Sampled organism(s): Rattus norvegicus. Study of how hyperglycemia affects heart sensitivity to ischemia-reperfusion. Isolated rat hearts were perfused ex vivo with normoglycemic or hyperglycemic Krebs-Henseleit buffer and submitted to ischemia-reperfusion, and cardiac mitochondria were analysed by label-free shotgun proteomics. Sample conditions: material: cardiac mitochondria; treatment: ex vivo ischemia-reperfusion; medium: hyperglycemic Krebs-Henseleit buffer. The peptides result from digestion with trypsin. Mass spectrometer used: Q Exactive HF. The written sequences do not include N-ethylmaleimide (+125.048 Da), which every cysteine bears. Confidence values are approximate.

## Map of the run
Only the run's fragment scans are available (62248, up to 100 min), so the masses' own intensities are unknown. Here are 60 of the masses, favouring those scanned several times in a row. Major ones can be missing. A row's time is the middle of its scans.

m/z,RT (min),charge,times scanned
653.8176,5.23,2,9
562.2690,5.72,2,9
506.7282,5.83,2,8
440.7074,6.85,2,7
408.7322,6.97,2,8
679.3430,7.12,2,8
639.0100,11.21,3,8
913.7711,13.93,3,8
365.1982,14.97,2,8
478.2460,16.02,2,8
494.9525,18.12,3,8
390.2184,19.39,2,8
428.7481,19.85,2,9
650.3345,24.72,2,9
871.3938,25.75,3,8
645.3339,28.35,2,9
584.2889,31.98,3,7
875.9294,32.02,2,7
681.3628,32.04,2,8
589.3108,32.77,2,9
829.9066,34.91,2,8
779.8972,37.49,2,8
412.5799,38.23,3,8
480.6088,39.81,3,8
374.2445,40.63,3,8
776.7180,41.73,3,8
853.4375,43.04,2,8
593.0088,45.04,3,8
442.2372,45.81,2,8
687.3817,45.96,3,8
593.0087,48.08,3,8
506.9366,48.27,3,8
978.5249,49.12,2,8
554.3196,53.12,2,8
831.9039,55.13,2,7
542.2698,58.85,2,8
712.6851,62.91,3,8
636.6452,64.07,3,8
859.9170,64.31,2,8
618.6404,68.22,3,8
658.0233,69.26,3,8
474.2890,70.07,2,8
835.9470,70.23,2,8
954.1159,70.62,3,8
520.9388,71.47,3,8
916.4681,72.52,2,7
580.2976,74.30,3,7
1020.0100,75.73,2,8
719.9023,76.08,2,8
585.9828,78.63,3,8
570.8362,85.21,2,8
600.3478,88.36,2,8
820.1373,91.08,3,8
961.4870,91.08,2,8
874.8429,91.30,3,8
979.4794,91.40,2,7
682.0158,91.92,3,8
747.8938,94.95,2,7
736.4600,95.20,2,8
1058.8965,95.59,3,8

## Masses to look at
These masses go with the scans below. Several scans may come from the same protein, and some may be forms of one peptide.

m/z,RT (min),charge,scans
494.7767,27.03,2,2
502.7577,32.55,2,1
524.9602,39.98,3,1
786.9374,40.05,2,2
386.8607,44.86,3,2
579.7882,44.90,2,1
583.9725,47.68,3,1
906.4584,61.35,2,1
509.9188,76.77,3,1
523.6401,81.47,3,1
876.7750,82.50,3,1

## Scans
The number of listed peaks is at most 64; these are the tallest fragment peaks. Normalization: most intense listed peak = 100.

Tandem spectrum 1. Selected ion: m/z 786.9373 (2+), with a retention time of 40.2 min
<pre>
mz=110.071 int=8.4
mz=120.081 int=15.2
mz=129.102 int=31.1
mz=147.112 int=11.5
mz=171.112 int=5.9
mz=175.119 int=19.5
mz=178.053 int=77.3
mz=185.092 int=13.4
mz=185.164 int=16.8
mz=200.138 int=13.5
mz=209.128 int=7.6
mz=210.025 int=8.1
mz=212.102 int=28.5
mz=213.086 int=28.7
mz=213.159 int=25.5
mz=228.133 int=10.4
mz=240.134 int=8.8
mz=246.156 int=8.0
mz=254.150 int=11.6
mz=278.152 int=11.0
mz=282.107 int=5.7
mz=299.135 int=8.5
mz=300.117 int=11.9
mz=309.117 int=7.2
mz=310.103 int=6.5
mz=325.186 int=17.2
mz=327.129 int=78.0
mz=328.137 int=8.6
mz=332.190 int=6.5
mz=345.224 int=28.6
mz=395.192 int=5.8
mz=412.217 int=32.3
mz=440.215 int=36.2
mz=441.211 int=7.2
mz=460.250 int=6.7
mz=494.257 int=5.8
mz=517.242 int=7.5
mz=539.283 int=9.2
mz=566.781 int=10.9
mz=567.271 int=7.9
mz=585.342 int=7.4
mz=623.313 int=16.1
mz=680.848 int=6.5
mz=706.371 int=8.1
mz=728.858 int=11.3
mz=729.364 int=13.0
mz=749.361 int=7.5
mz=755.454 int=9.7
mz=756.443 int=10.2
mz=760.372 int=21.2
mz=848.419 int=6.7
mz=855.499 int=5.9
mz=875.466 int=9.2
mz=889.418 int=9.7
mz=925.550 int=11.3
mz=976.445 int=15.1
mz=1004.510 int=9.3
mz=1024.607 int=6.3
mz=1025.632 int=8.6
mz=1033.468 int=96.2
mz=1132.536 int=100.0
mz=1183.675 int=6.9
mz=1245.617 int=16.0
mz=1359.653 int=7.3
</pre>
Assignment: VLVEKEGEAGIAVMK
Assignment confidence: 0.90
Matched peaks:
<pre>
mz=110.071 int=8.4 "none"
mz=120.081 int=15.2 "none"
mz=129.102 int=31.1 "y(1)-H2O"
mz=147.112 int=11.5 "y(1)"
mz=171.112 int=5.9 "none"
mz=175.119 int=19.5 "none"
mz=178.053 int=77.3 "none"
mz=185.092 int=13.4 "none"
mz=185.164 int=16.8 "a(2)"
mz=200.138 int=13.5 "none"
mz=209.128 int=7.6 "none"
mz=210.025 int=8.1 "none"
mz=212.102 int=28.5 "none"
mz=213.086 int=28.7 "none"
mz=213.159 int=25.5 "b(2)"
mz=228.133 int=10.4 "none"
mz=240.134 int=8.8 "none"
mz=246.156 int=8.0 "none"
mz=254.150 int=11.6 "none"
mz=278.152 int=11.0 "y(2)"
mz=282.107 int=5.7 "none"
mz=299.135 int=8.5 "none"
mz=300.117 int=11.9 "none"
mz=309.117 int=7.2 "none"
mz=310.103 int=6.5 "none"
mz=325.186 int=17.2 "none"
mz=327.129 int=78.0 "none"
mz=328.137 int=8.6 "none"
mz=332.190 int=6.5 "none"
mz=345.224 int=28.6 "none"
mz=395.192 int=5.8 "none"
mz=412.217 int=32.3 "none"
mz=440.215 int=36.2 "none"
mz=441.211 int=7.2 "none"
mz=460.250 int=6.7 "none"
mz=494.257 int=5.8 "none"
mz=517.242 int=7.5 "none"
mz=539.283 int=9.2 "none"
mz=566.781 int=10.9 "none"
mz=567.271 int=7.9 "none"
mz=585.342 int=7.4 "none"
mz=623.313 int=16.1 "none"
mz=680.848 int=6.5 "y(13)^2+"
mz=706.371 int=8.1 "none"
mz=728.858 int=11.3 "none"
mz=729.364 int=13.0 "none"
mz=749.361 int=7.5 "none"
mz=755.454 int=9.7 "none"
mz=756.443 int=10.2 "none"
mz=760.372 int=21.2 "none"
mz=848.419 int=6.7 "none"
mz=855.499 int=5.9 "none"
mz=875.466 int=9.2 "y(9)"
mz=889.418 int=9.7 "none"
mz=925.550 int=11.3 "none"
mz=976.445 int=15.1 "none"
mz=1004.510 int=9.3 "y(10)"
mz=1024.607 int=6.3 "none"
mz=1025.632 int=8.6 "none"
mz=1033.468 int=96.2 "none"
mz=1132.536 int=100.0 "none"
mz=1183.675 int=6.9 "none"
mz=1245.617 int=16.0 "none"
mz=1359.653 int=7.3 "none"
</pre>

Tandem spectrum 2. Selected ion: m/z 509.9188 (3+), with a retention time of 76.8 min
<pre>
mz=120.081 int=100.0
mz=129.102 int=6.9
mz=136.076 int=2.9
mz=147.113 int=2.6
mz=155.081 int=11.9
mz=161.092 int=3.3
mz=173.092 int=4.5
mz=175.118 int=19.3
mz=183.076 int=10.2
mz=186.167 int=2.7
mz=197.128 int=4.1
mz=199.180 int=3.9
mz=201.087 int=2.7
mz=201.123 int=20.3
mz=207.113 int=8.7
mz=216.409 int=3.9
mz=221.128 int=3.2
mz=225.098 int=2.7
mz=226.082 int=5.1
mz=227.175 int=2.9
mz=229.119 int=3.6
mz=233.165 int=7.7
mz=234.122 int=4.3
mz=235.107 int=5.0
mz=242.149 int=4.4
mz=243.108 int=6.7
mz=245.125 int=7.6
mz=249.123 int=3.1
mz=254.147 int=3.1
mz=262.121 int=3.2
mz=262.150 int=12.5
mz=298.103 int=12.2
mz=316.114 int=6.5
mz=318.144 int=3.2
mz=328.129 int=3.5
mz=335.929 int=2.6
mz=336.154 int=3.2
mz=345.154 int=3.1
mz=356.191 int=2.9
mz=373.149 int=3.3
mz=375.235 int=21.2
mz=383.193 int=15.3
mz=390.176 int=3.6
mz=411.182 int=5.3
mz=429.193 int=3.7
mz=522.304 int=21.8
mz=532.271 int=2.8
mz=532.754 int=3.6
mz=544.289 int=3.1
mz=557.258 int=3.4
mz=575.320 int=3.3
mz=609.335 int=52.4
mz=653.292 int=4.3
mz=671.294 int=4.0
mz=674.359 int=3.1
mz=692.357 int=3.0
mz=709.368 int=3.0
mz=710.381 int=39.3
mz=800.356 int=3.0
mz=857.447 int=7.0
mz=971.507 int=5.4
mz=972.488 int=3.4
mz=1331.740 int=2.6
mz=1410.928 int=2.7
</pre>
Assignment: EADIQNFTSFISR
Assignment confidence: 0.99
Matched peaks:
<pre>
mz=120.081 int=100.0 "F immonium"
mz=129.102 int=6.9 "none"
mz=136.076 int=2.9 "none"
mz=147.113 int=2.6 "none"
mz=155.081 int=11.9 "none"
mz=161.092 int=3.3 "none"
mz=173.092 int=4.5 "a(2)"
mz=175.118 int=19.3 "y(1)"
mz=183.076 int=10.2 "b(2)-H2O"
mz=186.167 int=2.7 "none"
mz=197.128 int=4.1 "none"
mz=199.180 int=3.9 "none"
mz=201.087 int=2.7 "b(2)"
mz=201.123 int=20.3 "int(IS)"
mz=207.113 int=8.7 "int(SF-CO)"
mz=216.409 int=3.9 "none"
mz=221.128 int=3.2 "int(FT-CO)"
mz=225.098 int=2.7 "none"
mz=226.082 int=5.1 "none"
mz=227.175 int=2.9 "none"
mz=229.119 int=3.6 "int(DI)"
mz=233.165 int=7.7 "none"
mz=234.122 int=4.3 "int(NF-CO)"
mz=235.107 int=5.0 "int(SF)"
mz=242.149 int=4.4 "int(IQ)"
mz=243.108 int=6.7 "int(QN)"
mz=245.125 int=7.6 "y(2)-NH3"
mz=249.123 int=3.1 "int(FT)"
mz=254.147 int=3.1 "none"
mz=262.121 int=3.2 "int(NF)"
mz=262.150 int=12.5 "y(2)"
mz=298.103 int=12.2 "b(3)-H2O"
mz=316.114 int=6.5 "b(3)"
mz=318.144 int=3.2 "int(FTS-H2O)"
mz=328.129 int=3.5 "none"
mz=335.929 int=2.6 "none"
mz=336.154 int=3.2 "int(FTS)"
mz=345.154 int=3.1 "none"
mz=356.191 int=2.9 "int(IQN)"
mz=373.149 int=3.3 "none"
mz=375.235 int=21.2 "y(3)"
mz=383.193 int=15.3 "none"
mz=390.176 int=3.6 "int(QNF)"
mz=411.182 int=5.3 "b(4)-H2O"
mz=429.193 int=3.7 "b(4)"
mz=522.304 int=21.8 "y(4)"
mz=532.271 int=2.8 "none"
mz=532.754 int=3.6 "none"
mz=544.289 int=3.1 "none"
mz=557.258 int=3.4 "b(5)"
mz=575.320 int=3.3 "none"
mz=609.335 int=52.4 "y(5)"
mz=653.292 int=4.3 "b(6)-H2O"
mz=671.294 int=4.0 "b(6)"
mz=674.359 int=3.1 "none"
mz=692.357 int=3.0 "none"
mz=709.368 int=3.0 "none"
mz=710.381 int=39.3 "y(6)"
mz=800.356 int=3.0 "b(7)-H2O"
mz=857.447 int=7.0 "y(7)"
mz=971.507 int=5.4 "y(8)"
mz=972.488 int=3.4 "none"
mz=1331.740 int=2.6 "none"
mz=1410.928 int=2.7 "none"
</pre>

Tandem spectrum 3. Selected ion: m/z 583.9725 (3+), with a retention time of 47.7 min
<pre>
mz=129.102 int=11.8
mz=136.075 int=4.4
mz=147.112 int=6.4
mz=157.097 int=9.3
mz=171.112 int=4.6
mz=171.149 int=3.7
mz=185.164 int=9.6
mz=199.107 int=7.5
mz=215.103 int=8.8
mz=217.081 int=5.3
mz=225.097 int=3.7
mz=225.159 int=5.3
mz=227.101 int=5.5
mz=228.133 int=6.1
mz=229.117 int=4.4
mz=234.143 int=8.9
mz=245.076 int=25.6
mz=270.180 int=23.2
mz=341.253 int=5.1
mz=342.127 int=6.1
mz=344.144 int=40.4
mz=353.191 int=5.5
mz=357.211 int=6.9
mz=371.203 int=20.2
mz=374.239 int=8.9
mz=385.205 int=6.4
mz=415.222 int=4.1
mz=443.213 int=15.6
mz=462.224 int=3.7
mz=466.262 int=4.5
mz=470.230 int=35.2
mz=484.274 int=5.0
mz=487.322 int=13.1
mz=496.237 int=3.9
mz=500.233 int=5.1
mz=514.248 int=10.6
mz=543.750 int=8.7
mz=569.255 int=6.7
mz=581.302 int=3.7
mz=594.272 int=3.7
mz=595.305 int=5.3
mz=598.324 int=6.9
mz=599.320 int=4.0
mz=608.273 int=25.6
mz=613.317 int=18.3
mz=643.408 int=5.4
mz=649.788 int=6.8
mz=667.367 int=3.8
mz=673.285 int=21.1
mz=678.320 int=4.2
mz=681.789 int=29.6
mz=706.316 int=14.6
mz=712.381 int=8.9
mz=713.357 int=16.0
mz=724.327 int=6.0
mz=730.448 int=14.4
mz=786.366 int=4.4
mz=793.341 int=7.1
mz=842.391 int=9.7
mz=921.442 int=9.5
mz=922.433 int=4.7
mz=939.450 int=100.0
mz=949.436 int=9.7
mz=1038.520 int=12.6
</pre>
Assignment: VGLVDEVVPEDQVHSK
Assignment confidence: 0.99
Matched peaks:
<pre>
mz=129.102 int=11.8 "a(2)"
mz=136.075 int=4.4 "none"
mz=147.112 int=6.4 "y(1)"
mz=157.097 int=9.3 "b(2)"
mz=171.112 int=4.6 "int(GL)"
mz=171.149 int=3.7 "none"
mz=185.164 int=9.6 "none"
mz=199.107 int=7.5 "int(PE-CO)"
mz=215.103 int=8.8 "int(VD)"
mz=217.081 int=5.3 "int(DE-CO)"
mz=225.097 int=3.7 "int(HS)"
mz=225.159 int=5.3 "none"
mz=227.101 int=5.5 "int(PE)"
mz=228.133 int=6.1 "int(QV)"
mz=229.117 int=4.4 "int(EV)"
mz=234.143 int=8.9 "y(2)"
mz=245.076 int=25.6 "int(DE)"
mz=270.180 int=23.2 "b(3)"
mz=341.253 int=5.1 "none"
mz=342.127 int=6.1 "int(PED)"
mz=344.144 int=40.4 "int(VDE)"
mz=353.191 int=5.5 "y(3)-H2O"
mz=357.211 int=6.9 "none"
mz=371.203 int=20.2 "y(3)"
mz=374.239 int=8.9 "none"
mz=385.205 int=6.4 "int(GLVD)"
mz=415.222 int=4.1 "none"
mz=443.213 int=15.6 "int(VDEV)"
mz=462.224 int=3.7 "none"
mz=466.262 int=4.5 "b(5)-H2O"
mz=470.230 int=35.2 "y(8)^2+"
mz=484.274 int=5.0 "b(5)"
mz=487.322 int=13.1 "none"
mz=496.237 int=3.9 "none"
mz=500.233 int=5.1 "none"
mz=514.248 int=10.6 "none"
mz=543.750 int=8.7 "none"
mz=569.255 int=6.7 "int(PEDQV)"
mz=581.302 int=3.7 "y(5)-NH3"
mz=594.272 int=3.7 "none"
mz=595.305 int=5.3 "b(6)-H2O"
mz=598.324 int=6.9 "y(5)"
mz=599.320 int=4.0 "none"
mz=608.273 int=25.6 "none"
mz=613.317 int=18.3 "b(6)"
mz=643.408 int=5.4 "none"
mz=649.788 int=6.8 "none"
mz=667.367 int=3.8 "none"
mz=673.285 int=21.1 "none"
mz=678.320 int=4.2 "none"
mz=681.789 int=29.6 "none"
mz=706.316 int=14.6 "int(PEDQVH)"
mz=712.381 int=8.9 "b(7)"
mz=713.357 int=16.0 "y(6)"
mz=724.327 int=6.0 "none"
mz=730.448 int=14.4 "none"
mz=786.366 int=4.4 "none"
mz=793.341 int=7.1 "none"
mz=842.391 int=9.7 "y(7)"
mz=921.442 int=9.5 "y(8)-H2O"
mz=922.433 int=4.7 "y(8)-NH3"
mz=939.450 int=100.0 "y(8)"
mz=949.436 int=9.7 "none"
mz=1038.520 int=12.6 "y(9)"
</pre>

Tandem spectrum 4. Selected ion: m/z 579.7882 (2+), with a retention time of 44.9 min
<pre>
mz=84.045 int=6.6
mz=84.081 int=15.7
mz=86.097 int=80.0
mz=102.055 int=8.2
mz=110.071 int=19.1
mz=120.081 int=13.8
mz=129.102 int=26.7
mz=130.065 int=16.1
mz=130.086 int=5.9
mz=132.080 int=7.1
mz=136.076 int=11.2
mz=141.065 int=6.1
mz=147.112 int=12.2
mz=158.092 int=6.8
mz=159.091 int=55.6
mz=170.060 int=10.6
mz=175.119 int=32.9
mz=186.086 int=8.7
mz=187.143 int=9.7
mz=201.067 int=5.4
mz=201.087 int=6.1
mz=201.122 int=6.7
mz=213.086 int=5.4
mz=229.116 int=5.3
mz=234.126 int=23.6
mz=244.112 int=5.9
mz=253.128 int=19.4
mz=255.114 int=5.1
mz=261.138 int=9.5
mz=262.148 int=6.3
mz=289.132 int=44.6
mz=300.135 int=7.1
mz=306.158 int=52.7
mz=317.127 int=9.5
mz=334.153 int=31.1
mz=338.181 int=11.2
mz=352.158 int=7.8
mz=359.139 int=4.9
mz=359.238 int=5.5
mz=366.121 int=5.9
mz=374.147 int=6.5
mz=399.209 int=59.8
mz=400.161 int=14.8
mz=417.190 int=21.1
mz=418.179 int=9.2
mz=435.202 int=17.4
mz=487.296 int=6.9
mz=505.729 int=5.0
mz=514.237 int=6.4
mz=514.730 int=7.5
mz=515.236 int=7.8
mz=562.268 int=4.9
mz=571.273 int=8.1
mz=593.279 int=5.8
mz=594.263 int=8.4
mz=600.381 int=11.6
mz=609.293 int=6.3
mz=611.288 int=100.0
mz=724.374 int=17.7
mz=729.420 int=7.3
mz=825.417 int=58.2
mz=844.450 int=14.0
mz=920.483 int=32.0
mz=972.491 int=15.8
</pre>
Assignment: WFTIPDHSR
Assignment confidence: 0.99
Matched peaks:
<pre>
mz=84.045 int=6.6 "none"
mz=84.081 int=15.7 "none"
mz=86.097 int=80.0 "L/I immonium"
mz=102.055 int=8.2 "none"
mz=110.071 int=19.1 "H immonium"
mz=120.081 int=13.8 "F immonium"
mz=129.102 int=26.7 "none"
mz=130.065 int=16.1 "none"
mz=130.086 int=5.9 "none"
mz=132.080 int=7.1 "none"
mz=136.076 int=11.2 "none"
mz=141.065 int=6.1 "none"
mz=147.112 int=12.2 "none"
mz=158.092 int=6.8 "y(1)-NH3"
mz=159.091 int=55.6 "W immonium"
mz=170.060 int=10.6 "none"
mz=175.119 int=32.9 "y(1)"
mz=186.086 int=8.7 "none"
mz=187.143 int=9.7 "none"
mz=201.067 int=5.4 "none"
mz=201.087 int=6.1 "none"
mz=201.122 int=6.7 "none"
mz=213.086 int=5.4 "int(PD)"
mz=229.116 int=5.3 "none"
mz=234.126 int=23.6 "none"
mz=244.112 int=5.9 "none"
mz=253.128 int=19.4 "none"
mz=255.114 int=5.1 "none"
mz=261.138 int=9.5 "none"
mz=262.148 int=6.3 "y(2)"
mz=289.132 int=44.6 "none"
mz=300.135 int=7.1 "none"
mz=306.158 int=52.7 "a(2)"
mz=317.127 int=9.5 "none"
mz=334.153 int=31.1 "b(2)"
mz=338.181 int=11.2 "none"
mz=352.158 int=7.8 "none"
mz=359.139 int=4.9 "none"
mz=359.238 int=5.5 "none"
mz=366.121 int=5.9 "none"
mz=374.147 int=6.5 "none"
mz=399.209 int=59.8 "y(3)"
mz=400.161 int=14.8 "none"
mz=417.190 int=21.1 "b(3)-H2O"
mz=418.179 int=9.2 "none"
mz=435.202 int=17.4 "b(3)"
mz=487.296 int=6.9 "none"
mz=505.729 int=5.0 "none"
mz=514.237 int=6.4 "y(4)"
mz=514.730 int=7.5 "none"
mz=515.236 int=7.8 "none"
mz=562.268 int=4.9 "none"
mz=571.273 int=8.1 "precursor-NH3^2+"
mz=593.279 int=5.8 "y(5)-H2O"
mz=594.263 int=8.4 "y(5)-NH3"
mz=600.381 int=11.6 "none"
mz=609.293 int=6.3 "none"
mz=611.288 int=100.0 "y(5)"
mz=724.374 int=17.7 "y(6)"
mz=729.420 int=7.3 "none"
mz=825.417 int=58.2 "y(7)"
mz=844.450 int=14.0 "none"
mz=920.483 int=32.0 "none"
mz=972.491 int=15.8 "y(8)"
</pre>

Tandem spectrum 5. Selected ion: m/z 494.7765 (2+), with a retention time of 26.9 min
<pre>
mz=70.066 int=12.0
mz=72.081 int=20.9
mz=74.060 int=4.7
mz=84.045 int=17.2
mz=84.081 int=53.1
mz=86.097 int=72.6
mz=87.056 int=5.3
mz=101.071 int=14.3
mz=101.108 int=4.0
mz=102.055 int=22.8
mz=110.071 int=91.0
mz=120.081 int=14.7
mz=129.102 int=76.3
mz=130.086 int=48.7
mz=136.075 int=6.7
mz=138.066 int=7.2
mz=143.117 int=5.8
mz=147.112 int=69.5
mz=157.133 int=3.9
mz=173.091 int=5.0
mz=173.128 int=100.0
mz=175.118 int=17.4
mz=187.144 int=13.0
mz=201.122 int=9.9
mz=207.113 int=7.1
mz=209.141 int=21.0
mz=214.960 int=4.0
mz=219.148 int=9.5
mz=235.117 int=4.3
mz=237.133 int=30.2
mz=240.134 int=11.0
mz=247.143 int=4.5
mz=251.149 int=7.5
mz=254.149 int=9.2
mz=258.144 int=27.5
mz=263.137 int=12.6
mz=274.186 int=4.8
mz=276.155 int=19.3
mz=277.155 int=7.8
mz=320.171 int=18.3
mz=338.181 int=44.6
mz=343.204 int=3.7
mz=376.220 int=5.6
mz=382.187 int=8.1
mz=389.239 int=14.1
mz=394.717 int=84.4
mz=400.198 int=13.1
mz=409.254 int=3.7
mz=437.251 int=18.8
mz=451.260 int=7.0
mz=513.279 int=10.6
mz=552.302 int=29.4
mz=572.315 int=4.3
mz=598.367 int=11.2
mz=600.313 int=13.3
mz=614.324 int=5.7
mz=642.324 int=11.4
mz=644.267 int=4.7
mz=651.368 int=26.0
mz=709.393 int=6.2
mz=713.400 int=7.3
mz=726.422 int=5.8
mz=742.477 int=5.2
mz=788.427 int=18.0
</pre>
Assignment: SLHVYLEK
Assignment confidence: 0.99
Matched peaks:
<pre>
mz=70.066 int=12.0 "none"
mz=72.081 int=20.9 "V immonium"
mz=74.060 int=4.7 "none"
mz=84.045 int=17.2 "E-H2O immonium"
mz=84.081 int=53.1 "K-NH3 immonium"
mz=86.097 int=72.6 "L/I immonium"
mz=87.056 int=5.3 "none"
mz=101.071 int=14.3 "none"
mz=101.108 int=4.0 "K immonium"
mz=102.055 int=22.8 "E immonium"
mz=110.071 int=91.0 "H immonium"
mz=120.081 int=14.7 "none"
mz=129.102 int=76.3 "y(1)-H2O"
mz=130.086 int=48.7 "y(1)-NH3"
mz=136.075 int=6.7 "Y immonium"
mz=138.066 int=7.2 "none"
mz=143.117 int=5.8 "none"
mz=147.112 int=69.5 "y(1)"
mz=157.133 int=3.9 "none"
mz=173.091 int=5.0 "none"
mz=173.128 int=100.0 "a(2)"
mz=175.118 int=17.4 "none"
mz=187.144 int=13.0 "none"
mz=201.122 int=9.9 "b(2)"
mz=207.113 int=7.1 "none"
mz=209.141 int=21.0 "int(HV-CO)"
mz=214.960 int=4.0 "none"
mz=219.148 int=9.5 "none"
mz=235.117 int=4.3 "none"
mz=237.133 int=30.2 "int(HV)"
mz=240.134 int=11.0 "none"
mz=247.143 int=4.5 "none"
mz=251.149 int=7.5 "int(LH)"
mz=254.149 int=9.2 "none"
mz=258.144 int=27.5 "y(2)-H2O"
mz=263.137 int=12.6 "int(VY)"
mz=274.186 int=4.8 "none"
mz=276.155 int=19.3 "y(2)"
mz=277.155 int=7.8 "int(YL)"
mz=320.171 int=18.3 "b(3)-H2O"
mz=338.181 int=44.6 "b(3)"
mz=343.204 int=3.7 "none"
mz=376.220 int=5.6 "int(VYL)"
mz=382.187 int=8.1 "none"
mz=389.239 int=14.1 "y(3)"
mz=394.717 int=84.4 "y(6)^2+"
mz=400.198 int=13.1 "int(HVY)"
mz=409.254 int=3.7 "a(4)"
mz=437.251 int=18.8 "b(4)"
mz=451.260 int=7.0 "y(7)^2+"
mz=513.279 int=10.6 "int(LHVY)"
mz=552.302 int=29.4 "y(4)"
mz=572.315 int=4.3 "a(5)"
mz=598.367 int=11.2 "none"
mz=600.313 int=13.3 "b(5)"
mz=614.324 int=5.7 "none"
mz=642.324 int=11.4 "none"
mz=644.267 int=4.7 "none"
mz=651.368 int=26.0 "y(5)"
mz=709.393 int=6.2 "none"
mz=713.400 int=7.3 "b(6)"
mz=726.422 int=5.8 "none"
mz=742.477 int=5.2 "none"
mz=788.427 int=18.0 "y(6)"
</pre>

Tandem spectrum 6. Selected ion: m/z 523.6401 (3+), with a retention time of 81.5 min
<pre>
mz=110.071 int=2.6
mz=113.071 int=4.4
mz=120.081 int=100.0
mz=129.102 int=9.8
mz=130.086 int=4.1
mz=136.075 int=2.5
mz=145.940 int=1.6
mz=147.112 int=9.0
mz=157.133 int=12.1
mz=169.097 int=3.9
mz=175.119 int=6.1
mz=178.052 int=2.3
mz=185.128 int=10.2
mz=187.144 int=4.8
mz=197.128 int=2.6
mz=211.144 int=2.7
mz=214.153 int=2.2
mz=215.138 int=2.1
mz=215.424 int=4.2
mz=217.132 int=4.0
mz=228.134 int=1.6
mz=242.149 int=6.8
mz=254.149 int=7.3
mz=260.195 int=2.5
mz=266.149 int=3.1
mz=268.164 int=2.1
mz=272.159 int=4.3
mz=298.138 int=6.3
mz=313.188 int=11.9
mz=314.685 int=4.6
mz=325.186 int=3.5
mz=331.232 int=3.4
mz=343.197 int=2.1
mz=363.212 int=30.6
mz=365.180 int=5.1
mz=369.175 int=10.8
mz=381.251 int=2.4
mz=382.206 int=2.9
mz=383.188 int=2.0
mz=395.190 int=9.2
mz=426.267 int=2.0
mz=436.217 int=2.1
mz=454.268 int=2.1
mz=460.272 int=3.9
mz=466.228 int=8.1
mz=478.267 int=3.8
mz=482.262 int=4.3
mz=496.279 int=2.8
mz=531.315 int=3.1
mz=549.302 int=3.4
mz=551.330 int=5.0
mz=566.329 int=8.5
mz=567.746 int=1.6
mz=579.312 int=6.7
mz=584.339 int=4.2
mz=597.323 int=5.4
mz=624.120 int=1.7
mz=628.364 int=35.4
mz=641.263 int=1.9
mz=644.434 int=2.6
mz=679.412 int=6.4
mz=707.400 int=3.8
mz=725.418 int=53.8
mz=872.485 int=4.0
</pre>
Assignment: ALQLGTLFPPAEALK
Assignment confidence: 0.99
Matched peaks:
<pre>
mz=110.071 int=2.6 "none"
mz=113.071 int=4.4 "none"
mz=120.081 int=100.0 "F immonium"
mz=129.102 int=9.8 "y(1)-H2O"
mz=130.086 int=4.1 "y(1)-NH3"
mz=136.075 int=2.5 "none"
mz=145.940 int=1.6 "none"
mz=147.112 int=9.0 "y(1)"
mz=157.133 int=12.1 "a(2)"
mz=169.097 int=3.9 "int(PA)"
mz=175.119 int=6.1 "none"
mz=178.052 int=2.3 "none"
mz=185.128 int=10.2 "b(2)"
mz=187.144 int=4.8 "int(TL-CO)"
mz=197.128 int=2.6 "int(TL-H2O)"
mz=211.144 int=2.7 "none"
mz=214.153 int=2.2 "int(LQ-CO)"
mz=215.138 int=2.1 "int(TL)"
mz=215.424 int=4.2 "none"
mz=217.132 int=4.0 "none"
mz=228.134 int=1.6 "none"
mz=242.149 int=6.8 "int(LQ)"
mz=254.149 int=7.3 "int(LGT-H2O)"
mz=260.195 int=2.5 "y(2)"
mz=266.149 int=3.1 "int(PPA)"
mz=268.164 int=2.1 "none"
mz=272.159 int=4.3 "int(LGT)"
mz=298.138 int=6.3 "int(PAE)"
mz=313.188 int=11.9 "b(3)"
mz=314.685 int=4.6 "y(6)^2+"
mz=325.186 int=3.5 "none"
mz=331.232 int=3.4 "y(3)"
mz=343.197 int=2.1 "none"
mz=363.212 int=30.6 "y(7)^2+"
mz=365.180 int=5.1 "none"
mz=369.175 int=10.8 "int(PAEA)"
mz=381.251 int=2.4 "none"
mz=382.206 int=2.9 "none"
mz=383.188 int=2.0 "none"
mz=395.190 int=9.2 "int(PPAE)"
mz=426.267 int=2.0 "b(4)"
mz=436.217 int=2.1 "none"
mz=454.268 int=2.1 "none"
mz=460.272 int=3.9 "y(4)"
mz=466.228 int=8.1 "int(PPAEA)"
mz=478.267 int=3.8 "none"
mz=482.262 int=4.3 "int(PAEAL)"
mz=496.279 int=2.8 "none"
mz=531.315 int=3.1 "y(5)"
mz=549.302 int=3.4 "none"
mz=551.330 int=5.0 "none"
mz=566.329 int=8.5 "b(6)-H2O"
mz=567.746 int=1.6 "none"
mz=579.312 int=6.7 "int(PPAEAL)"
mz=584.339 int=4.2 "b(6)"
mz=597.323 int=5.4 "none"
mz=624.120 int=1.7 "none"
mz=628.364 int=35.4 "y(6)"
mz=641.263 int=1.9 "none"
mz=644.434 int=2.6 "none"
mz=679.412 int=6.4 "b(7)-H2O"
mz=707.400 int=3.8 "y(7)-H2O"
mz=725.418 int=53.8 "y(7)"
mz=872.485 int=4.0 "y(8)"
</pre>

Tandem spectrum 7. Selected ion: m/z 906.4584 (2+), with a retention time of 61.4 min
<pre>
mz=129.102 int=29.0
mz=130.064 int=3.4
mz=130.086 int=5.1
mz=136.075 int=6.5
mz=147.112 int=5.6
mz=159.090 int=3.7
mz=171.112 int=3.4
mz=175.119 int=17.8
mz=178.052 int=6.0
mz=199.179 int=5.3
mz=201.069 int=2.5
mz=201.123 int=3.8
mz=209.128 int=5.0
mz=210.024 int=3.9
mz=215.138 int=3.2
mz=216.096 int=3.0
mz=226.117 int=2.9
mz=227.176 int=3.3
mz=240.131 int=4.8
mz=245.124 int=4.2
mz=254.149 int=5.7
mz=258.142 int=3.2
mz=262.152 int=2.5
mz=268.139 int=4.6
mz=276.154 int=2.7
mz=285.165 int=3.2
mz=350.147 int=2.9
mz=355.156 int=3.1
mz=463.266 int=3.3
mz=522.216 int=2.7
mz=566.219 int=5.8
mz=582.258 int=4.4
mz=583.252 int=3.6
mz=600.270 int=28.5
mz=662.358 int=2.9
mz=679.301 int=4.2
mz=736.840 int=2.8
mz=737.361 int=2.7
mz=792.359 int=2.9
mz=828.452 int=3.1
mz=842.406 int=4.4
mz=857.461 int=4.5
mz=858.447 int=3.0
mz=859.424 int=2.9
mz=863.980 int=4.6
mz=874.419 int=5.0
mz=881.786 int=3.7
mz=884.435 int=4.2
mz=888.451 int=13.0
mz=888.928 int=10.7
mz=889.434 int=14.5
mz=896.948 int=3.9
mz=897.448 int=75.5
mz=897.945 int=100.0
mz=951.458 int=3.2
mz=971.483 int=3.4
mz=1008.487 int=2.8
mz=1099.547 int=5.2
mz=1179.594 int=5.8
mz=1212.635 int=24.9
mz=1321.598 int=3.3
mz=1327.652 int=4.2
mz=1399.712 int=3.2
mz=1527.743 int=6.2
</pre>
Compared with scan 2, this peptide measures about 284.17 Da heavier. Recurring here: scan 2's y(1), y(2) and y(7). Moved by the same mass: that scan's b(3) to 600.270 (b(5) here).
Assignment: QREADIQNFTSFISR
Assignment confidence: 0.99
Matched peaks:
<pre>
mz=129.102 int=29.0 "none"
mz=130.064 int=3.4 "none"
mz=130.086 int=5.1 "none"
mz=136.075 int=6.5 "none"
mz=147.112 int=5.6 "none"
mz=159.090 int=3.7 "none"
mz=171.112 int=3.4 "none"
mz=175.119 int=17.8 "y(1)"
mz=178.052 int=6.0 "none"
mz=199.179 int=5.3 "none"
mz=201.069 int=2.5 "none"
mz=201.123 int=3.8 "int(IS)"
mz=209.128 int=5.0 "none"
mz=210.024 int=3.9 "none"
mz=215.138 int=3.2 "none"
mz=216.096 int=3.0 "none"
mz=226.117 int=2.9 "none"
mz=227.176 int=3.3 "none"
mz=240.131 int=4.8 "none"
mz=245.124 int=4.2 "y(2)-NH3"
mz=254.149 int=5.7 "none"
mz=258.142 int=3.2 "none"
mz=262.152 int=2.5 "y(2)"
mz=268.139 int=4.6 "b(2)-NH3"
mz=276.154 int=2.7 "none"
mz=285.165 int=3.2 "b(2)"
mz=350.147 int=2.9 "none"
mz=355.156 int=3.1 "none"
mz=463.266 int=3.3 "none"
mz=522.216 int=2.7 "none"
mz=566.219 int=5.8 "none"
mz=582.258 int=4.4 "b(5)-H2O"
mz=583.252 int=3.6 "b(5)-NH3"
mz=600.270 int=28.5 "b(5)"
mz=662.358 int=2.9 "none"
mz=679.301 int=4.2 "none"
mz=736.840 int=2.8 "none"
mz=737.361 int=2.7 "none"
mz=792.359 int=2.9 "none"
mz=828.452 int=3.1 "none"
mz=842.406 int=4.4 "none"
mz=857.461 int=4.5 "y(7)"
mz=858.447 int=3.0 "none"
mz=859.424 int=2.9 "none"
mz=863.980 int=4.6 "none"
mz=874.419 int=5.0 "none"
mz=881.786 int=3.7 "none"
mz=884.435 int=4.2 "none"
mz=888.451 int=13.0 "none"
mz=888.928 int=10.7 "none"
mz=889.434 int=14.5 "none"
mz=896.948 int=3.9 "none"
mz=897.448 int=75.5 "precursor-H2O^2+"
mz=897.945 int=100.0 "precursor-NH3^2+"
mz=951.458 int=3.2 "none"
mz=971.483 int=3.4 "y(8)"
mz=1008.487 int=2.8 "none"
mz=1099.547 int=5.2 "y(9)"
mz=1179.594 int=5.8 "none"
mz=1212.635 int=24.9 "y(10)"
mz=1321.598 int=3.3 "none"
mz=1327.652 int=4.2 "y(11)"
mz=1399.712 int=3.2 "none"
mz=1527.743 int=6.2 "y(13)"
</pre>

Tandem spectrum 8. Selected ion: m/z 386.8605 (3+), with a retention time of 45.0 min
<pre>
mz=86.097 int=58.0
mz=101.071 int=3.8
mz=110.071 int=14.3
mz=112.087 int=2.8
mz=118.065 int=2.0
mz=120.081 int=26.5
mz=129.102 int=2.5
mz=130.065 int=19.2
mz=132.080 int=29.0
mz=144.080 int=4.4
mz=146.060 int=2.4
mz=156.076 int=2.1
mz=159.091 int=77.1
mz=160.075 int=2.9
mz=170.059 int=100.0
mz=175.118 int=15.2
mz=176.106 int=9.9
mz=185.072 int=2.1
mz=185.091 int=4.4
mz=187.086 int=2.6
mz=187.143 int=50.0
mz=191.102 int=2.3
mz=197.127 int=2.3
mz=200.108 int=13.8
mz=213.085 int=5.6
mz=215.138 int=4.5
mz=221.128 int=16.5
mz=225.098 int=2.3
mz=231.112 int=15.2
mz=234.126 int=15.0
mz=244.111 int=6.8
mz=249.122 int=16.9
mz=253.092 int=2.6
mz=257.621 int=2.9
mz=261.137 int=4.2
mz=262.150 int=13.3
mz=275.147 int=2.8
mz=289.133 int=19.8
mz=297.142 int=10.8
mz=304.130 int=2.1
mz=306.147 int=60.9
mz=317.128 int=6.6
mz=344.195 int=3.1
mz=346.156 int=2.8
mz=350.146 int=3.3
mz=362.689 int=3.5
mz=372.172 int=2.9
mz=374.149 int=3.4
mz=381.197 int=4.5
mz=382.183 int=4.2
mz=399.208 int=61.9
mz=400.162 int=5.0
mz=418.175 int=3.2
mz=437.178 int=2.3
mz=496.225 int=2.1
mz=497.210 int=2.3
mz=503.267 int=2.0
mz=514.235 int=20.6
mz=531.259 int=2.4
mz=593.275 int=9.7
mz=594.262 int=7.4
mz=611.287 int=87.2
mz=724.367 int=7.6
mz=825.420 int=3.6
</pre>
Same neutral mass as scan 4, in a different charge state and at about the same time. Shared peaks include scan 4's y(1), y(2), y(3), y(4), y(5), y(6) and y(7).
Assignment: WFTIPDHSR
Assignment confidence: 0.99
Matched peaks:
<pre>
mz=86.097 int=58.0 "L/I immonium"
mz=101.071 int=3.8 "none"
mz=110.071 int=14.3 "H immonium"
mz=112.087 int=2.8 "R-NH3 immonium"
mz=118.065 int=2.0 "none"
mz=120.081 int=26.5 "F immonium"
mz=129.102 int=2.5 "none"
mz=130.065 int=19.2 "none"
mz=132.080 int=29.0 "none"
mz=144.080 int=4.4 "none"
mz=146.060 int=2.4 "none"
mz=156.076 int=2.1 "none"
mz=159.091 int=77.1 "W immonium"
mz=160.075 int=2.9 "none"
mz=170.059 int=100.0 "none"
mz=175.118 int=15.2 "y(1)"
mz=176.106 int=9.9 "none"
mz=185.072 int=2.1 "none"
mz=185.091 int=4.4 "int(PD-CO)"
mz=187.086 int=2.6 "none"
mz=187.143 int=50.0 "int(TI-CO)"
mz=191.102 int=2.3 "y(3)-H2O^2+"
mz=197.127 int=2.3 "int(TI-H2O)"
mz=200.108 int=13.8 "y(3)^2+"
mz=213.085 int=5.6 "int(PD)"
mz=215.138 int=4.5 "int(TI)"
mz=221.128 int=16.5 "int(FT-CO)"
mz=225.098 int=2.3 "int(HS)"
mz=231.112 int=15.2 "int(FT-H2O)"
mz=234.126 int=15.0 "none"
mz=244.111 int=6.8 "none"
mz=249.122 int=16.9 "int(FT)"
mz=253.092 int=2.6 "int(DH)"
mz=257.621 int=2.9 "y(4)^2+"
mz=261.137 int=4.2 "none"
mz=262.150 int=13.3 "y(2)"
mz=275.147 int=2.8 "none"
mz=289.133 int=19.8 "none"
mz=297.142 int=10.8 "y(5)-H2O^2+"
mz=304.130 int=2.1 "none"
mz=306.147 int=60.9 "y(5)^2+"
mz=317.128 int=6.6 "none"
mz=344.195 int=3.1 "none"
mz=346.156 int=2.8 "none"
mz=350.146 int=3.3 "int(PDH)"
mz=362.689 int=3.5 "y(6)^2+"
mz=372.172 int=2.9 "none"
mz=374.149 int=3.4 "none"
mz=381.197 int=4.5 "y(3)-H2O"
mz=382.183 int=4.2 "y(3)-NH3"
mz=399.208 int=61.9 "y(3)"
mz=400.162 int=5.0 "none"
mz=418.175 int=3.2 "none"
mz=437.178 int=2.3 "int(PDHS)"
mz=496.225 int=2.1 "y(4)-H2O"
mz=497.210 int=2.3 "y(4)-NH3"
mz=503.267 int=2.0 "none"
mz=514.235 int=20.6 "y(4)"
mz=531.259 int=2.4 "none"
mz=593.275 int=9.7 "y(5)-H2O"
mz=594.262 int=7.4 "y(5)-NH3"
mz=611.287 int=87.2 "y(5)"
mz=724.367 int=7.6 "y(6)"
mz=825.420 int=3.6 "y(7)"
</pre>

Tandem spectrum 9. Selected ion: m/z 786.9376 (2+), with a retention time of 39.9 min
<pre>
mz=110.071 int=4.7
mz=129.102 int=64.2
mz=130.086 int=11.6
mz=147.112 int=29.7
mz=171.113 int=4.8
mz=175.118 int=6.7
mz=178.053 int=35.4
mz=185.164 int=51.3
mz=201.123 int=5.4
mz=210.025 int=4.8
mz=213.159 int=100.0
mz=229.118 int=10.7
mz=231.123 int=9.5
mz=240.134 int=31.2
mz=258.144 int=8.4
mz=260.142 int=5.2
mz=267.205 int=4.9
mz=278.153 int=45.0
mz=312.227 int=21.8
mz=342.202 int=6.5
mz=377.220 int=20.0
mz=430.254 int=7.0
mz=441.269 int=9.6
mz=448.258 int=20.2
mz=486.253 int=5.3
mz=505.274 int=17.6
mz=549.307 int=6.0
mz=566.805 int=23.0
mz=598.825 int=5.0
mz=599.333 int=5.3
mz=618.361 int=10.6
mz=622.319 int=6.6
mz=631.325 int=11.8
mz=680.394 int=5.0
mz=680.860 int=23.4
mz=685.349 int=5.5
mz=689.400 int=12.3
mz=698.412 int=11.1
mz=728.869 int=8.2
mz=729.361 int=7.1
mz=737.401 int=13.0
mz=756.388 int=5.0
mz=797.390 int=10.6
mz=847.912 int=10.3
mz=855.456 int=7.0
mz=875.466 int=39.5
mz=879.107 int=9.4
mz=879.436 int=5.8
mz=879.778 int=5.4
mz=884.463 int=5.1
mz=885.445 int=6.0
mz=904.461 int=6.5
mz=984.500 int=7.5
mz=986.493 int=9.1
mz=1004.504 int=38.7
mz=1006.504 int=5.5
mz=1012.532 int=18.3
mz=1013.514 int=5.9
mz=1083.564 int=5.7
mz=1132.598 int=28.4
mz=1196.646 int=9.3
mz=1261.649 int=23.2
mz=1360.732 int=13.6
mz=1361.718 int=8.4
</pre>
Same precursor as scan 1 and at about the same time. Shared peaks include scan 1's b(2), y(1), y(2), y(9), y(10) and y(13)^2+.
Assignment: VLVEKEGEAGIAVMK
Assignment confidence: 0.99
Matched peaks:
<pre>
mz=110.071 int=4.7 "none"
mz=129.102 int=64.2 "y(1)-H2O"
mz=130.086 int=11.6 "y(1)-NH3"
mz=147.112 int=29.7 "y(1)"
mz=171.113 int=4.8 "int(GI)"
mz=175.118 int=6.7 "none"
mz=178.053 int=35.4 "none"
mz=185.164 int=51.3 "a(2)"
mz=201.123 int=5.4 "int(VE-CO)"
mz=210.025 int=4.8 "none"
mz=213.159 int=100.0 "b(2)"
mz=229.118 int=10.7 "int(VE)"
mz=231.123 int=9.5 "none"
mz=240.134 int=31.2 "int(EK-H2O)"
mz=258.144 int=8.4 "int(EK)"
mz=260.142 int=5.2 "y(2)-H2O"
mz=267.205 int=4.9 "none"
mz=278.153 int=45.0 "y(2)"
mz=312.227 int=21.8 "b(3)"
mz=342.202 int=6.5 "int(LVE)"
mz=377.220 int=20.0 "y(3)"
mz=430.254 int=7.0 "none"
mz=441.269 int=9.6 "b(4)"
mz=448.258 int=20.2 "y(4)"
mz=486.253 int=5.3 "int(VEKE)"
mz=505.274 int=17.6 "none"
mz=549.307 int=6.0 "none"
mz=566.805 int=23.0 "y(11)^2+"
mz=598.825 int=5.0 "b(12)^2+"
mz=599.333 int=5.3 "none"
mz=618.361 int=10.6 "y(6)"
mz=622.319 int=6.6 "y(12)-H2O^2+"
mz=631.325 int=11.8 "y(12)^2+"
mz=680.394 int=5.0 "b(6)-H2O"
mz=680.860 int=23.4 "y(13)^2+"
mz=685.349 int=5.5 "none"
mz=689.400 int=12.3 "y(7)"
mz=698.412 int=11.1 "b(6)"
mz=728.869 int=8.2 "none"
mz=729.361 int=7.1 "none"
mz=737.401 int=13.0 "y(14)^2+"
mz=756.388 int=5.0 "none"
mz=797.390 int=10.6 "none"
mz=847.912 int=10.3 "none"
mz=855.456 int=7.0 "none"
mz=875.466 int=39.5 "y(9)"
mz=879.107 int=9.4 "none"
mz=879.436 int=5.8 "none"
mz=879.778 int=5.4 "none"
mz=884.463 int=5.1 "b(8)"
mz=885.445 int=6.0 "none"
mz=904.461 int=6.5 "none"
mz=984.500 int=7.5 "none"
mz=986.493 int=9.1 "y(10)-H2O"
mz=1004.504 int=38.7 "y(10)"
mz=1006.504 int=5.5 "none"
mz=1012.532 int=18.3 "b(10)"
mz=1013.514 int=5.9 "none"
mz=1083.564 int=5.7 "none"
mz=1132.598 int=28.4 "y(11)"
mz=1196.646 int=9.3 "b(12)"
mz=1261.649 int=23.2 "y(12)"
mz=1360.732 int=13.6 "none"
mz=1361.718 int=8.4 "none"
</pre>

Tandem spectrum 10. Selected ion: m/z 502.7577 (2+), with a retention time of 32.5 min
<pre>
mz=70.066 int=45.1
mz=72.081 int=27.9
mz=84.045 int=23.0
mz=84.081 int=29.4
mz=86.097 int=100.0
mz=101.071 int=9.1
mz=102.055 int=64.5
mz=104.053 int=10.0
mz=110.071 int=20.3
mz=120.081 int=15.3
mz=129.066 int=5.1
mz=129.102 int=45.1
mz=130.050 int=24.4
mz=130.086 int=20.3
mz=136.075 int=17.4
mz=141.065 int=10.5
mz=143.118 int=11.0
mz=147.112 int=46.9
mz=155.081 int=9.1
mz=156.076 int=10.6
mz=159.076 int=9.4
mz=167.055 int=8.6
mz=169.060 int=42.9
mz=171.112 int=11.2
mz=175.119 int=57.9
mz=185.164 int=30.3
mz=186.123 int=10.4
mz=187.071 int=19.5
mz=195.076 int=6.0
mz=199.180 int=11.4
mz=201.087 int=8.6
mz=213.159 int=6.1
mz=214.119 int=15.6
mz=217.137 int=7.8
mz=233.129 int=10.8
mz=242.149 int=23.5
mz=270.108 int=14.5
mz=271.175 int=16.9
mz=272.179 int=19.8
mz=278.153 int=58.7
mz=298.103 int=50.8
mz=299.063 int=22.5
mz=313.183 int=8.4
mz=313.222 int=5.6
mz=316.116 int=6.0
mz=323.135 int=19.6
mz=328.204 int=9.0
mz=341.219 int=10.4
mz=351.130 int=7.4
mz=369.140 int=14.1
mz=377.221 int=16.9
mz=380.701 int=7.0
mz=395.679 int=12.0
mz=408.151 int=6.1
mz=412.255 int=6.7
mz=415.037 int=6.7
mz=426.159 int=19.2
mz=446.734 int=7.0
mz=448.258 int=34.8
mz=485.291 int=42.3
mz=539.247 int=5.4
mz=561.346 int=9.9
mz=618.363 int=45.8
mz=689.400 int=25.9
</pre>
Relative to scan 9, this peptide measures about 568.36 Da lighter. Recurring here: that scan's y(1), y(2), y(3), y(4), y(6) and y(7).
Assignment: EGEAGIAVMK
Assignment confidence: 0.99
Matched peaks:
<pre>
mz=70.066 int=45.1 "none"
mz=72.081 int=27.9 "V immonium"
mz=84.045 int=23.0 "E-H2O immonium"
mz=84.081 int=29.4 "K-NH3 immonium"
mz=86.097 int=100.0 "L/I immonium"
mz=101.071 int=9.1 "int(AG-CO)"
mz=102.055 int=64.5 "a(1)"
mz=104.053 int=10.0 "M immonium"
mz=110.071 int=20.3 "none"
mz=120.081 int=15.3 "none"
mz=129.066 int=5.1 "int(AG)"
mz=129.102 int=45.1 "y(1)-H2O"
mz=130.050 int=24.4 "none"
mz=130.086 int=20.3 "y(1)-NH3"
mz=136.075 int=17.4 "none"
mz=141.065 int=10.5 "none"
mz=143.118 int=11.0 "int(GI-CO)"
mz=147.112 int=46.9 "y(1)"
mz=155.081 int=9.1 "none"
mz=156.076 int=10.6 "none"
mz=159.076 int=9.4 "a(2)"
mz=167.055 int=8.6 "none"
mz=169.060 int=42.9 "b(2)-H2O"
mz=171.112 int=11.2 "int(GI)"
mz=175.119 int=57.9 "none"
mz=185.164 int=30.3 "none"
mz=186.123 int=10.4 "none"
mz=187.071 int=19.5 "b(2)"
mz=195.076 int=6.0 "none"
mz=199.180 int=11.4 "none"
mz=201.087 int=8.6 "int(EA)"
mz=213.159 int=6.1 "none"
mz=214.119 int=15.6 "none"
mz=217.137 int=7.8 "none"
mz=233.129 int=10.8 "none"
mz=242.149 int=23.5 "int(AGI)"
mz=270.108 int=14.5 "none"
mz=271.175 int=16.9 "none"
mz=272.179 int=19.8 "none"
mz=278.153 int=58.7 "y(2)"
mz=298.103 int=50.8 "b(3)-H2O"
mz=299.063 int=22.5 "none"
mz=313.183 int=8.4 "none"
mz=313.222 int=5.6 "none"
mz=316.116 int=6.0 "b(3)"
mz=323.135 int=19.6 "none"
mz=328.204 int=9.0 "none"
mz=341.219 int=10.4 "int(GIAV)"
mz=351.130 int=7.4 "none"
mz=369.140 int=14.1 "b(4)-H2O"
mz=377.221 int=16.9 "y(3)"
mz=380.701 int=7.0 "none"
mz=395.679 int=12.0 "none"
mz=408.151 int=6.1 "none"
mz=412.255 int=6.7 "none"
mz=415.037 int=6.7 "none"
mz=426.159 int=19.2 "b(5)-H2O"
mz=446.734 int=7.0 "none"
mz=448.258 int=34.8 "y(4)"
mz=485.291 int=42.3 "none"
mz=539.247 int=5.4 "b(6)-H2O"
mz=561.346 int=9.9 "y(5)"
mz=618.363 int=45.8 "y(6)"
mz=689.400 int=25.9 "y(7)"
</pre>

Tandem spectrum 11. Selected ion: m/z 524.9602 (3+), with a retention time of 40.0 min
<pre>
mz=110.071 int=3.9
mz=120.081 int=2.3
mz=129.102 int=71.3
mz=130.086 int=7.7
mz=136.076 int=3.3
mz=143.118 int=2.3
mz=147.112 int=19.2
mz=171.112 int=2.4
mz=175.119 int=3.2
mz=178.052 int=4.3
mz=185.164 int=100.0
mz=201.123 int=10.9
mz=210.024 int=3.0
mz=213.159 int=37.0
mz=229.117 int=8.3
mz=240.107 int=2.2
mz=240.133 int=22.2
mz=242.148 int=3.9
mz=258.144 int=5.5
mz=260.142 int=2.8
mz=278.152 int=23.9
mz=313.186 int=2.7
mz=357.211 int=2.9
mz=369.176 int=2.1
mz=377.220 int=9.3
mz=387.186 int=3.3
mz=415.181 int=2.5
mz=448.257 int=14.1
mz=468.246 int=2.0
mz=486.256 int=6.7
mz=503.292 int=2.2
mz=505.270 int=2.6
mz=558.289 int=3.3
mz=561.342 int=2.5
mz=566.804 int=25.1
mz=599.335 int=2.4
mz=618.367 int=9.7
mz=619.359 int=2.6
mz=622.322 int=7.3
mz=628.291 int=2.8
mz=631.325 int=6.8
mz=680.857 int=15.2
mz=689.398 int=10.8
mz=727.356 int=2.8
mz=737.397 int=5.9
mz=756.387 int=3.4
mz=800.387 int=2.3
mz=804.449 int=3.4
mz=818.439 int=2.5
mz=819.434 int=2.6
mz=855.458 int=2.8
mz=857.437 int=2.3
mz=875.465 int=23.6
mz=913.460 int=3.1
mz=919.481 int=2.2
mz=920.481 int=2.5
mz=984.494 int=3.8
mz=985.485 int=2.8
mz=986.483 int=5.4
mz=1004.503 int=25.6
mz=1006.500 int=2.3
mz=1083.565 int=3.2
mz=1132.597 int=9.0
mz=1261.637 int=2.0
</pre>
Same neutral mass as scan 1, in a different charge state and at about the same time. Recurring here: scan 1's b(2), y(1), y(2), y(9), y(10) and y(13)^2+.
Assignment: VLVEKEGEAGIAVMK
Assignment confidence: 0.99
Matched peaks:
<pre>
mz=110.071 int=3.9 "none"
mz=120.081 int=2.3 "none"
mz=129.102 int=71.3 "y(1)-H2O"
mz=130.086 int=7.7 "y(1)-NH3"
mz=136.076 int=3.3 "none"
mz=143.118 int=2.3 "int(GI-CO)"
mz=147.112 int=19.2 "y(1)"
mz=171.112 int=2.4 "int(GI)"
mz=175.119 int=3.2 "none"
mz=178.052 int=4.3 "none"
mz=185.164 int=100.0 "a(2)"
mz=201.123 int=10.9 "int(VE-CO)"
mz=210.024 int=3.0 "none"
mz=213.159 int=37.0 "b(2)"
mz=229.117 int=8.3 "int(VE)"
mz=240.107 int=2.2 "none"
mz=240.133 int=22.2 "int(EK-H2O)"
mz=242.148 int=3.9 "int(AGI)"
mz=258.144 int=5.5 "int(EK)"
mz=260.142 int=2.8 "y(2)-H2O"
mz=278.152 int=23.9 "y(2)"
mz=313.186 int=2.7 "int(AGIA)"
mz=357.211 int=2.9 "int(VEK)"
mz=369.176 int=2.1 "int(EKE-H2O)"
mz=377.220 int=9.3 "y(3)"
mz=387.186 int=3.3 "int(EKE)"
mz=415.181 int=2.5 "none"
mz=448.257 int=14.1 "y(4)"
mz=468.246 int=2.0 "none"
mz=486.256 int=6.7 "int(VEKE)"
mz=503.292 int=2.2 "none"
mz=505.270 int=2.6 "none"
mz=558.289 int=3.3 "y(11)-NH3^2+"
mz=561.342 int=2.5 "y(5)"
mz=566.804 int=25.1 "y(11)^2+"
mz=599.335 int=2.4 "none"
mz=618.367 int=9.7 "y(6)"
mz=619.359 int=2.6 "none"
mz=622.322 int=7.3 "y(12)-H2O^2+"
mz=628.291 int=2.8 "none"
mz=631.325 int=6.8 "y(12)^2+"
mz=680.857 int=15.2 "y(13)^2+"
mz=689.398 int=10.8 "y(7)"
mz=727.356 int=2.8 "none"
mz=737.397 int=5.9 "y(14)^2+"
mz=756.387 int=3.4 "none"
mz=800.387 int=2.3 "none"
mz=804.449 int=3.4 "none"
mz=818.439 int=2.5 "y(8)"
mz=819.434 int=2.6 "none"
mz=855.458 int=2.8 "none"
mz=857.437 int=2.3 "none"
mz=875.465 int=23.6 "y(9)"
mz=913.460 int=3.1 "none"
mz=919.481 int=2.2 "none"
mz=920.481 int=2.5 "none"
mz=984.494 int=3.8 "none"
mz=985.485 int=2.8 "none"
mz=986.483 int=5.4 "none"
mz=1004.503 int=25.6 "y(10)"
mz=1006.500 int=2.3 "none"
mz=1083.565 int=3.2 "none"
mz=1132.597 int=9.0 "y(11)"
mz=1261.637 int=2.0 "y(12)"
</pre>

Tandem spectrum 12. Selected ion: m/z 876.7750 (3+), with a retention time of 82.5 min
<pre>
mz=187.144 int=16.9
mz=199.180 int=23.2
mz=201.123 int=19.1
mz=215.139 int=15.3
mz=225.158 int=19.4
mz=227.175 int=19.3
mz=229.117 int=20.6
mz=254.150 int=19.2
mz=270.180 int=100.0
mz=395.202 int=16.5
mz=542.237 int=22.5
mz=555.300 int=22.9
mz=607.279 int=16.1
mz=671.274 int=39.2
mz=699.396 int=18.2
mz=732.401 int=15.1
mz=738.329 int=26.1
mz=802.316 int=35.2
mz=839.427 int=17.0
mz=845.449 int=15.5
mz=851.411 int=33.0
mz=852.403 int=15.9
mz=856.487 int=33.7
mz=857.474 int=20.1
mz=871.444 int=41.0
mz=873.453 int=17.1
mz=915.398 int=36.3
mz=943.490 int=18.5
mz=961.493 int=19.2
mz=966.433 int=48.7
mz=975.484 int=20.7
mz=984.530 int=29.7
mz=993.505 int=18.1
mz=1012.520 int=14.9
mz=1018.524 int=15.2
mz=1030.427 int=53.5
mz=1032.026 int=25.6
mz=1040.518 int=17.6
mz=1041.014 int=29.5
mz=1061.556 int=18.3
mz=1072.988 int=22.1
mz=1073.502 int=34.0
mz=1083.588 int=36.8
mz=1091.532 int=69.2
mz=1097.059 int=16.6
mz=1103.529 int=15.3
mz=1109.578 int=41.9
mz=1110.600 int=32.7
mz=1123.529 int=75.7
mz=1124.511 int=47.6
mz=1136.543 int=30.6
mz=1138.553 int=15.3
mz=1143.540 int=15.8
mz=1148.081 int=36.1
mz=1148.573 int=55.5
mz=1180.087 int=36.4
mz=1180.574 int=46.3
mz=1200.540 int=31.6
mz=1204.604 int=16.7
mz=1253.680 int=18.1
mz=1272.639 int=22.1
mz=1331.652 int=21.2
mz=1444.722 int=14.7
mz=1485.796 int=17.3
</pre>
Assignment: GVILTSERPGIFSAGLDLMEM[+15.9949]YGR
Assignment confidence: 0.99
Matched peaks:
<pre>
mz=187.144 int=16.9 "none"
mz=199.180 int=23.2 "none"
mz=201.123 int=19.1 "none"
mz=215.139 int=15.3 "none"
mz=225.158 int=19.4 "none"
mz=227.175 int=19.3 "none"
mz=229.117 int=20.6 "none"
mz=254.150 int=19.2 "none"
mz=270.180 int=100.0 "b(3)"
mz=395.202 int=16.5 "y(3)"
mz=542.237 int=22.5 "y(4)"
mz=555.300 int=22.9 "none"
mz=607.279 int=16.1 "y(5)-CH4SO"
mz=671.274 int=39.2 "y(5)"
mz=699.396 int=18.2 "none"
mz=732.401 int=15.1 "none"
mz=738.329 int=26.1 "none"
mz=802.316 int=35.2 "y(6)"
mz=839.427 int=17.0 "none"
mz=845.449 int=15.5 "none"
mz=851.411 int=33.0 "y(7)-CH4SO"
mz=852.403 int=15.9 "none"
mz=856.487 int=33.7 "b(8)"
mz=857.474 int=20.1 "b(17)^2+"
mz=871.444 int=41.0 "none"
mz=873.453 int=17.1 "none"
mz=915.398 int=36.3 "y(7)"
mz=943.490 int=18.5 "none"
mz=961.493 int=19.2 "none"
mz=966.433 int=48.7 "y(8)-CH4SO"
mz=975.484 int=20.7 "none"
mz=984.530 int=29.7 "none"
mz=993.505 int=18.1 "none"
mz=1012.520 int=14.9 "none"
mz=1018.524 int=15.2 "none"
mz=1030.427 int=53.5 "y(8)"
mz=1032.026 int=25.6 "none"
mz=1040.518 int=17.6 "none"
mz=1041.014 int=29.5 "none"
mz=1061.556 int=18.3 "none"
mz=1072.988 int=22.1 "y(19)^2+"
mz=1073.502 int=34.0 "none"
mz=1083.588 int=36.8 "none"
mz=1091.532 int=69.2 "y(20)-CH4SO^2+"
mz=1097.059 int=16.6 "none"
mz=1103.529 int=15.3 "none"
mz=1109.578 int=41.9 "none"
mz=1110.600 int=32.7 "none"
mz=1123.529 int=75.7 "y(20)^2+"
mz=1124.511 int=47.6 "none"
mz=1136.543 int=30.6 "y(10)-CH4SO"
mz=1138.553 int=15.3 "none"
mz=1143.540 int=15.8 "y(9)"
mz=1148.081 int=36.1 "none"
mz=1148.573 int=55.5 "none"
mz=1180.087 int=36.4 "y(21)^2+"
mz=1180.574 int=46.3 "none"
mz=1200.540 int=31.6 "y(10)"
mz=1204.604 int=16.7 "none"
mz=1253.680 int=18.1 "b(12)-NH3"
mz=1272.639 int=22.1 "none"
mz=1331.652 int=21.2 "none"
mz=1444.722 int=14.7 "none"
mz=1485.796 int=17.3 "b(15)"
</pre>

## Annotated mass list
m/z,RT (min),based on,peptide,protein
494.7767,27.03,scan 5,SLHVYLEK,Eci1
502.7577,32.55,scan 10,EGEAGIAVMK,Eci1
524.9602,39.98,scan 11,VLVEKEGEAGIAVMK,Eci1
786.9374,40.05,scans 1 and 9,VLVEKEGEAGIAVMK,Eci1
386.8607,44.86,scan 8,WFTIPDHSR,Eci1
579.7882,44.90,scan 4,WFTIPDHSR,Eci1
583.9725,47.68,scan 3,VGLVDEVVPEDQVHSK,Eci1
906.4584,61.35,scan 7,QREADIQNFTSFISR,Eci1
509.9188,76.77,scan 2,EADIQNFTSFISR,Eci1
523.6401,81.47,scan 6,ALQLGTLFPPAEALK,Eci1
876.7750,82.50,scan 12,GVILTSERPGIFSAGLDLMEM[+15.9949]YGR,Eci1

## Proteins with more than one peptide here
- Scans 1, 2, 3, 4, 5, 6, 7, 8, 9, 10, 11 and 12: 9 peptides of Enoyl-CoA delta isomerase 1, mitochondrial (Eci1, P23965). These scans cover residues 34-48, 80-103, 192-222, 230-238, 256-270 and 276-283 of its 289 residues.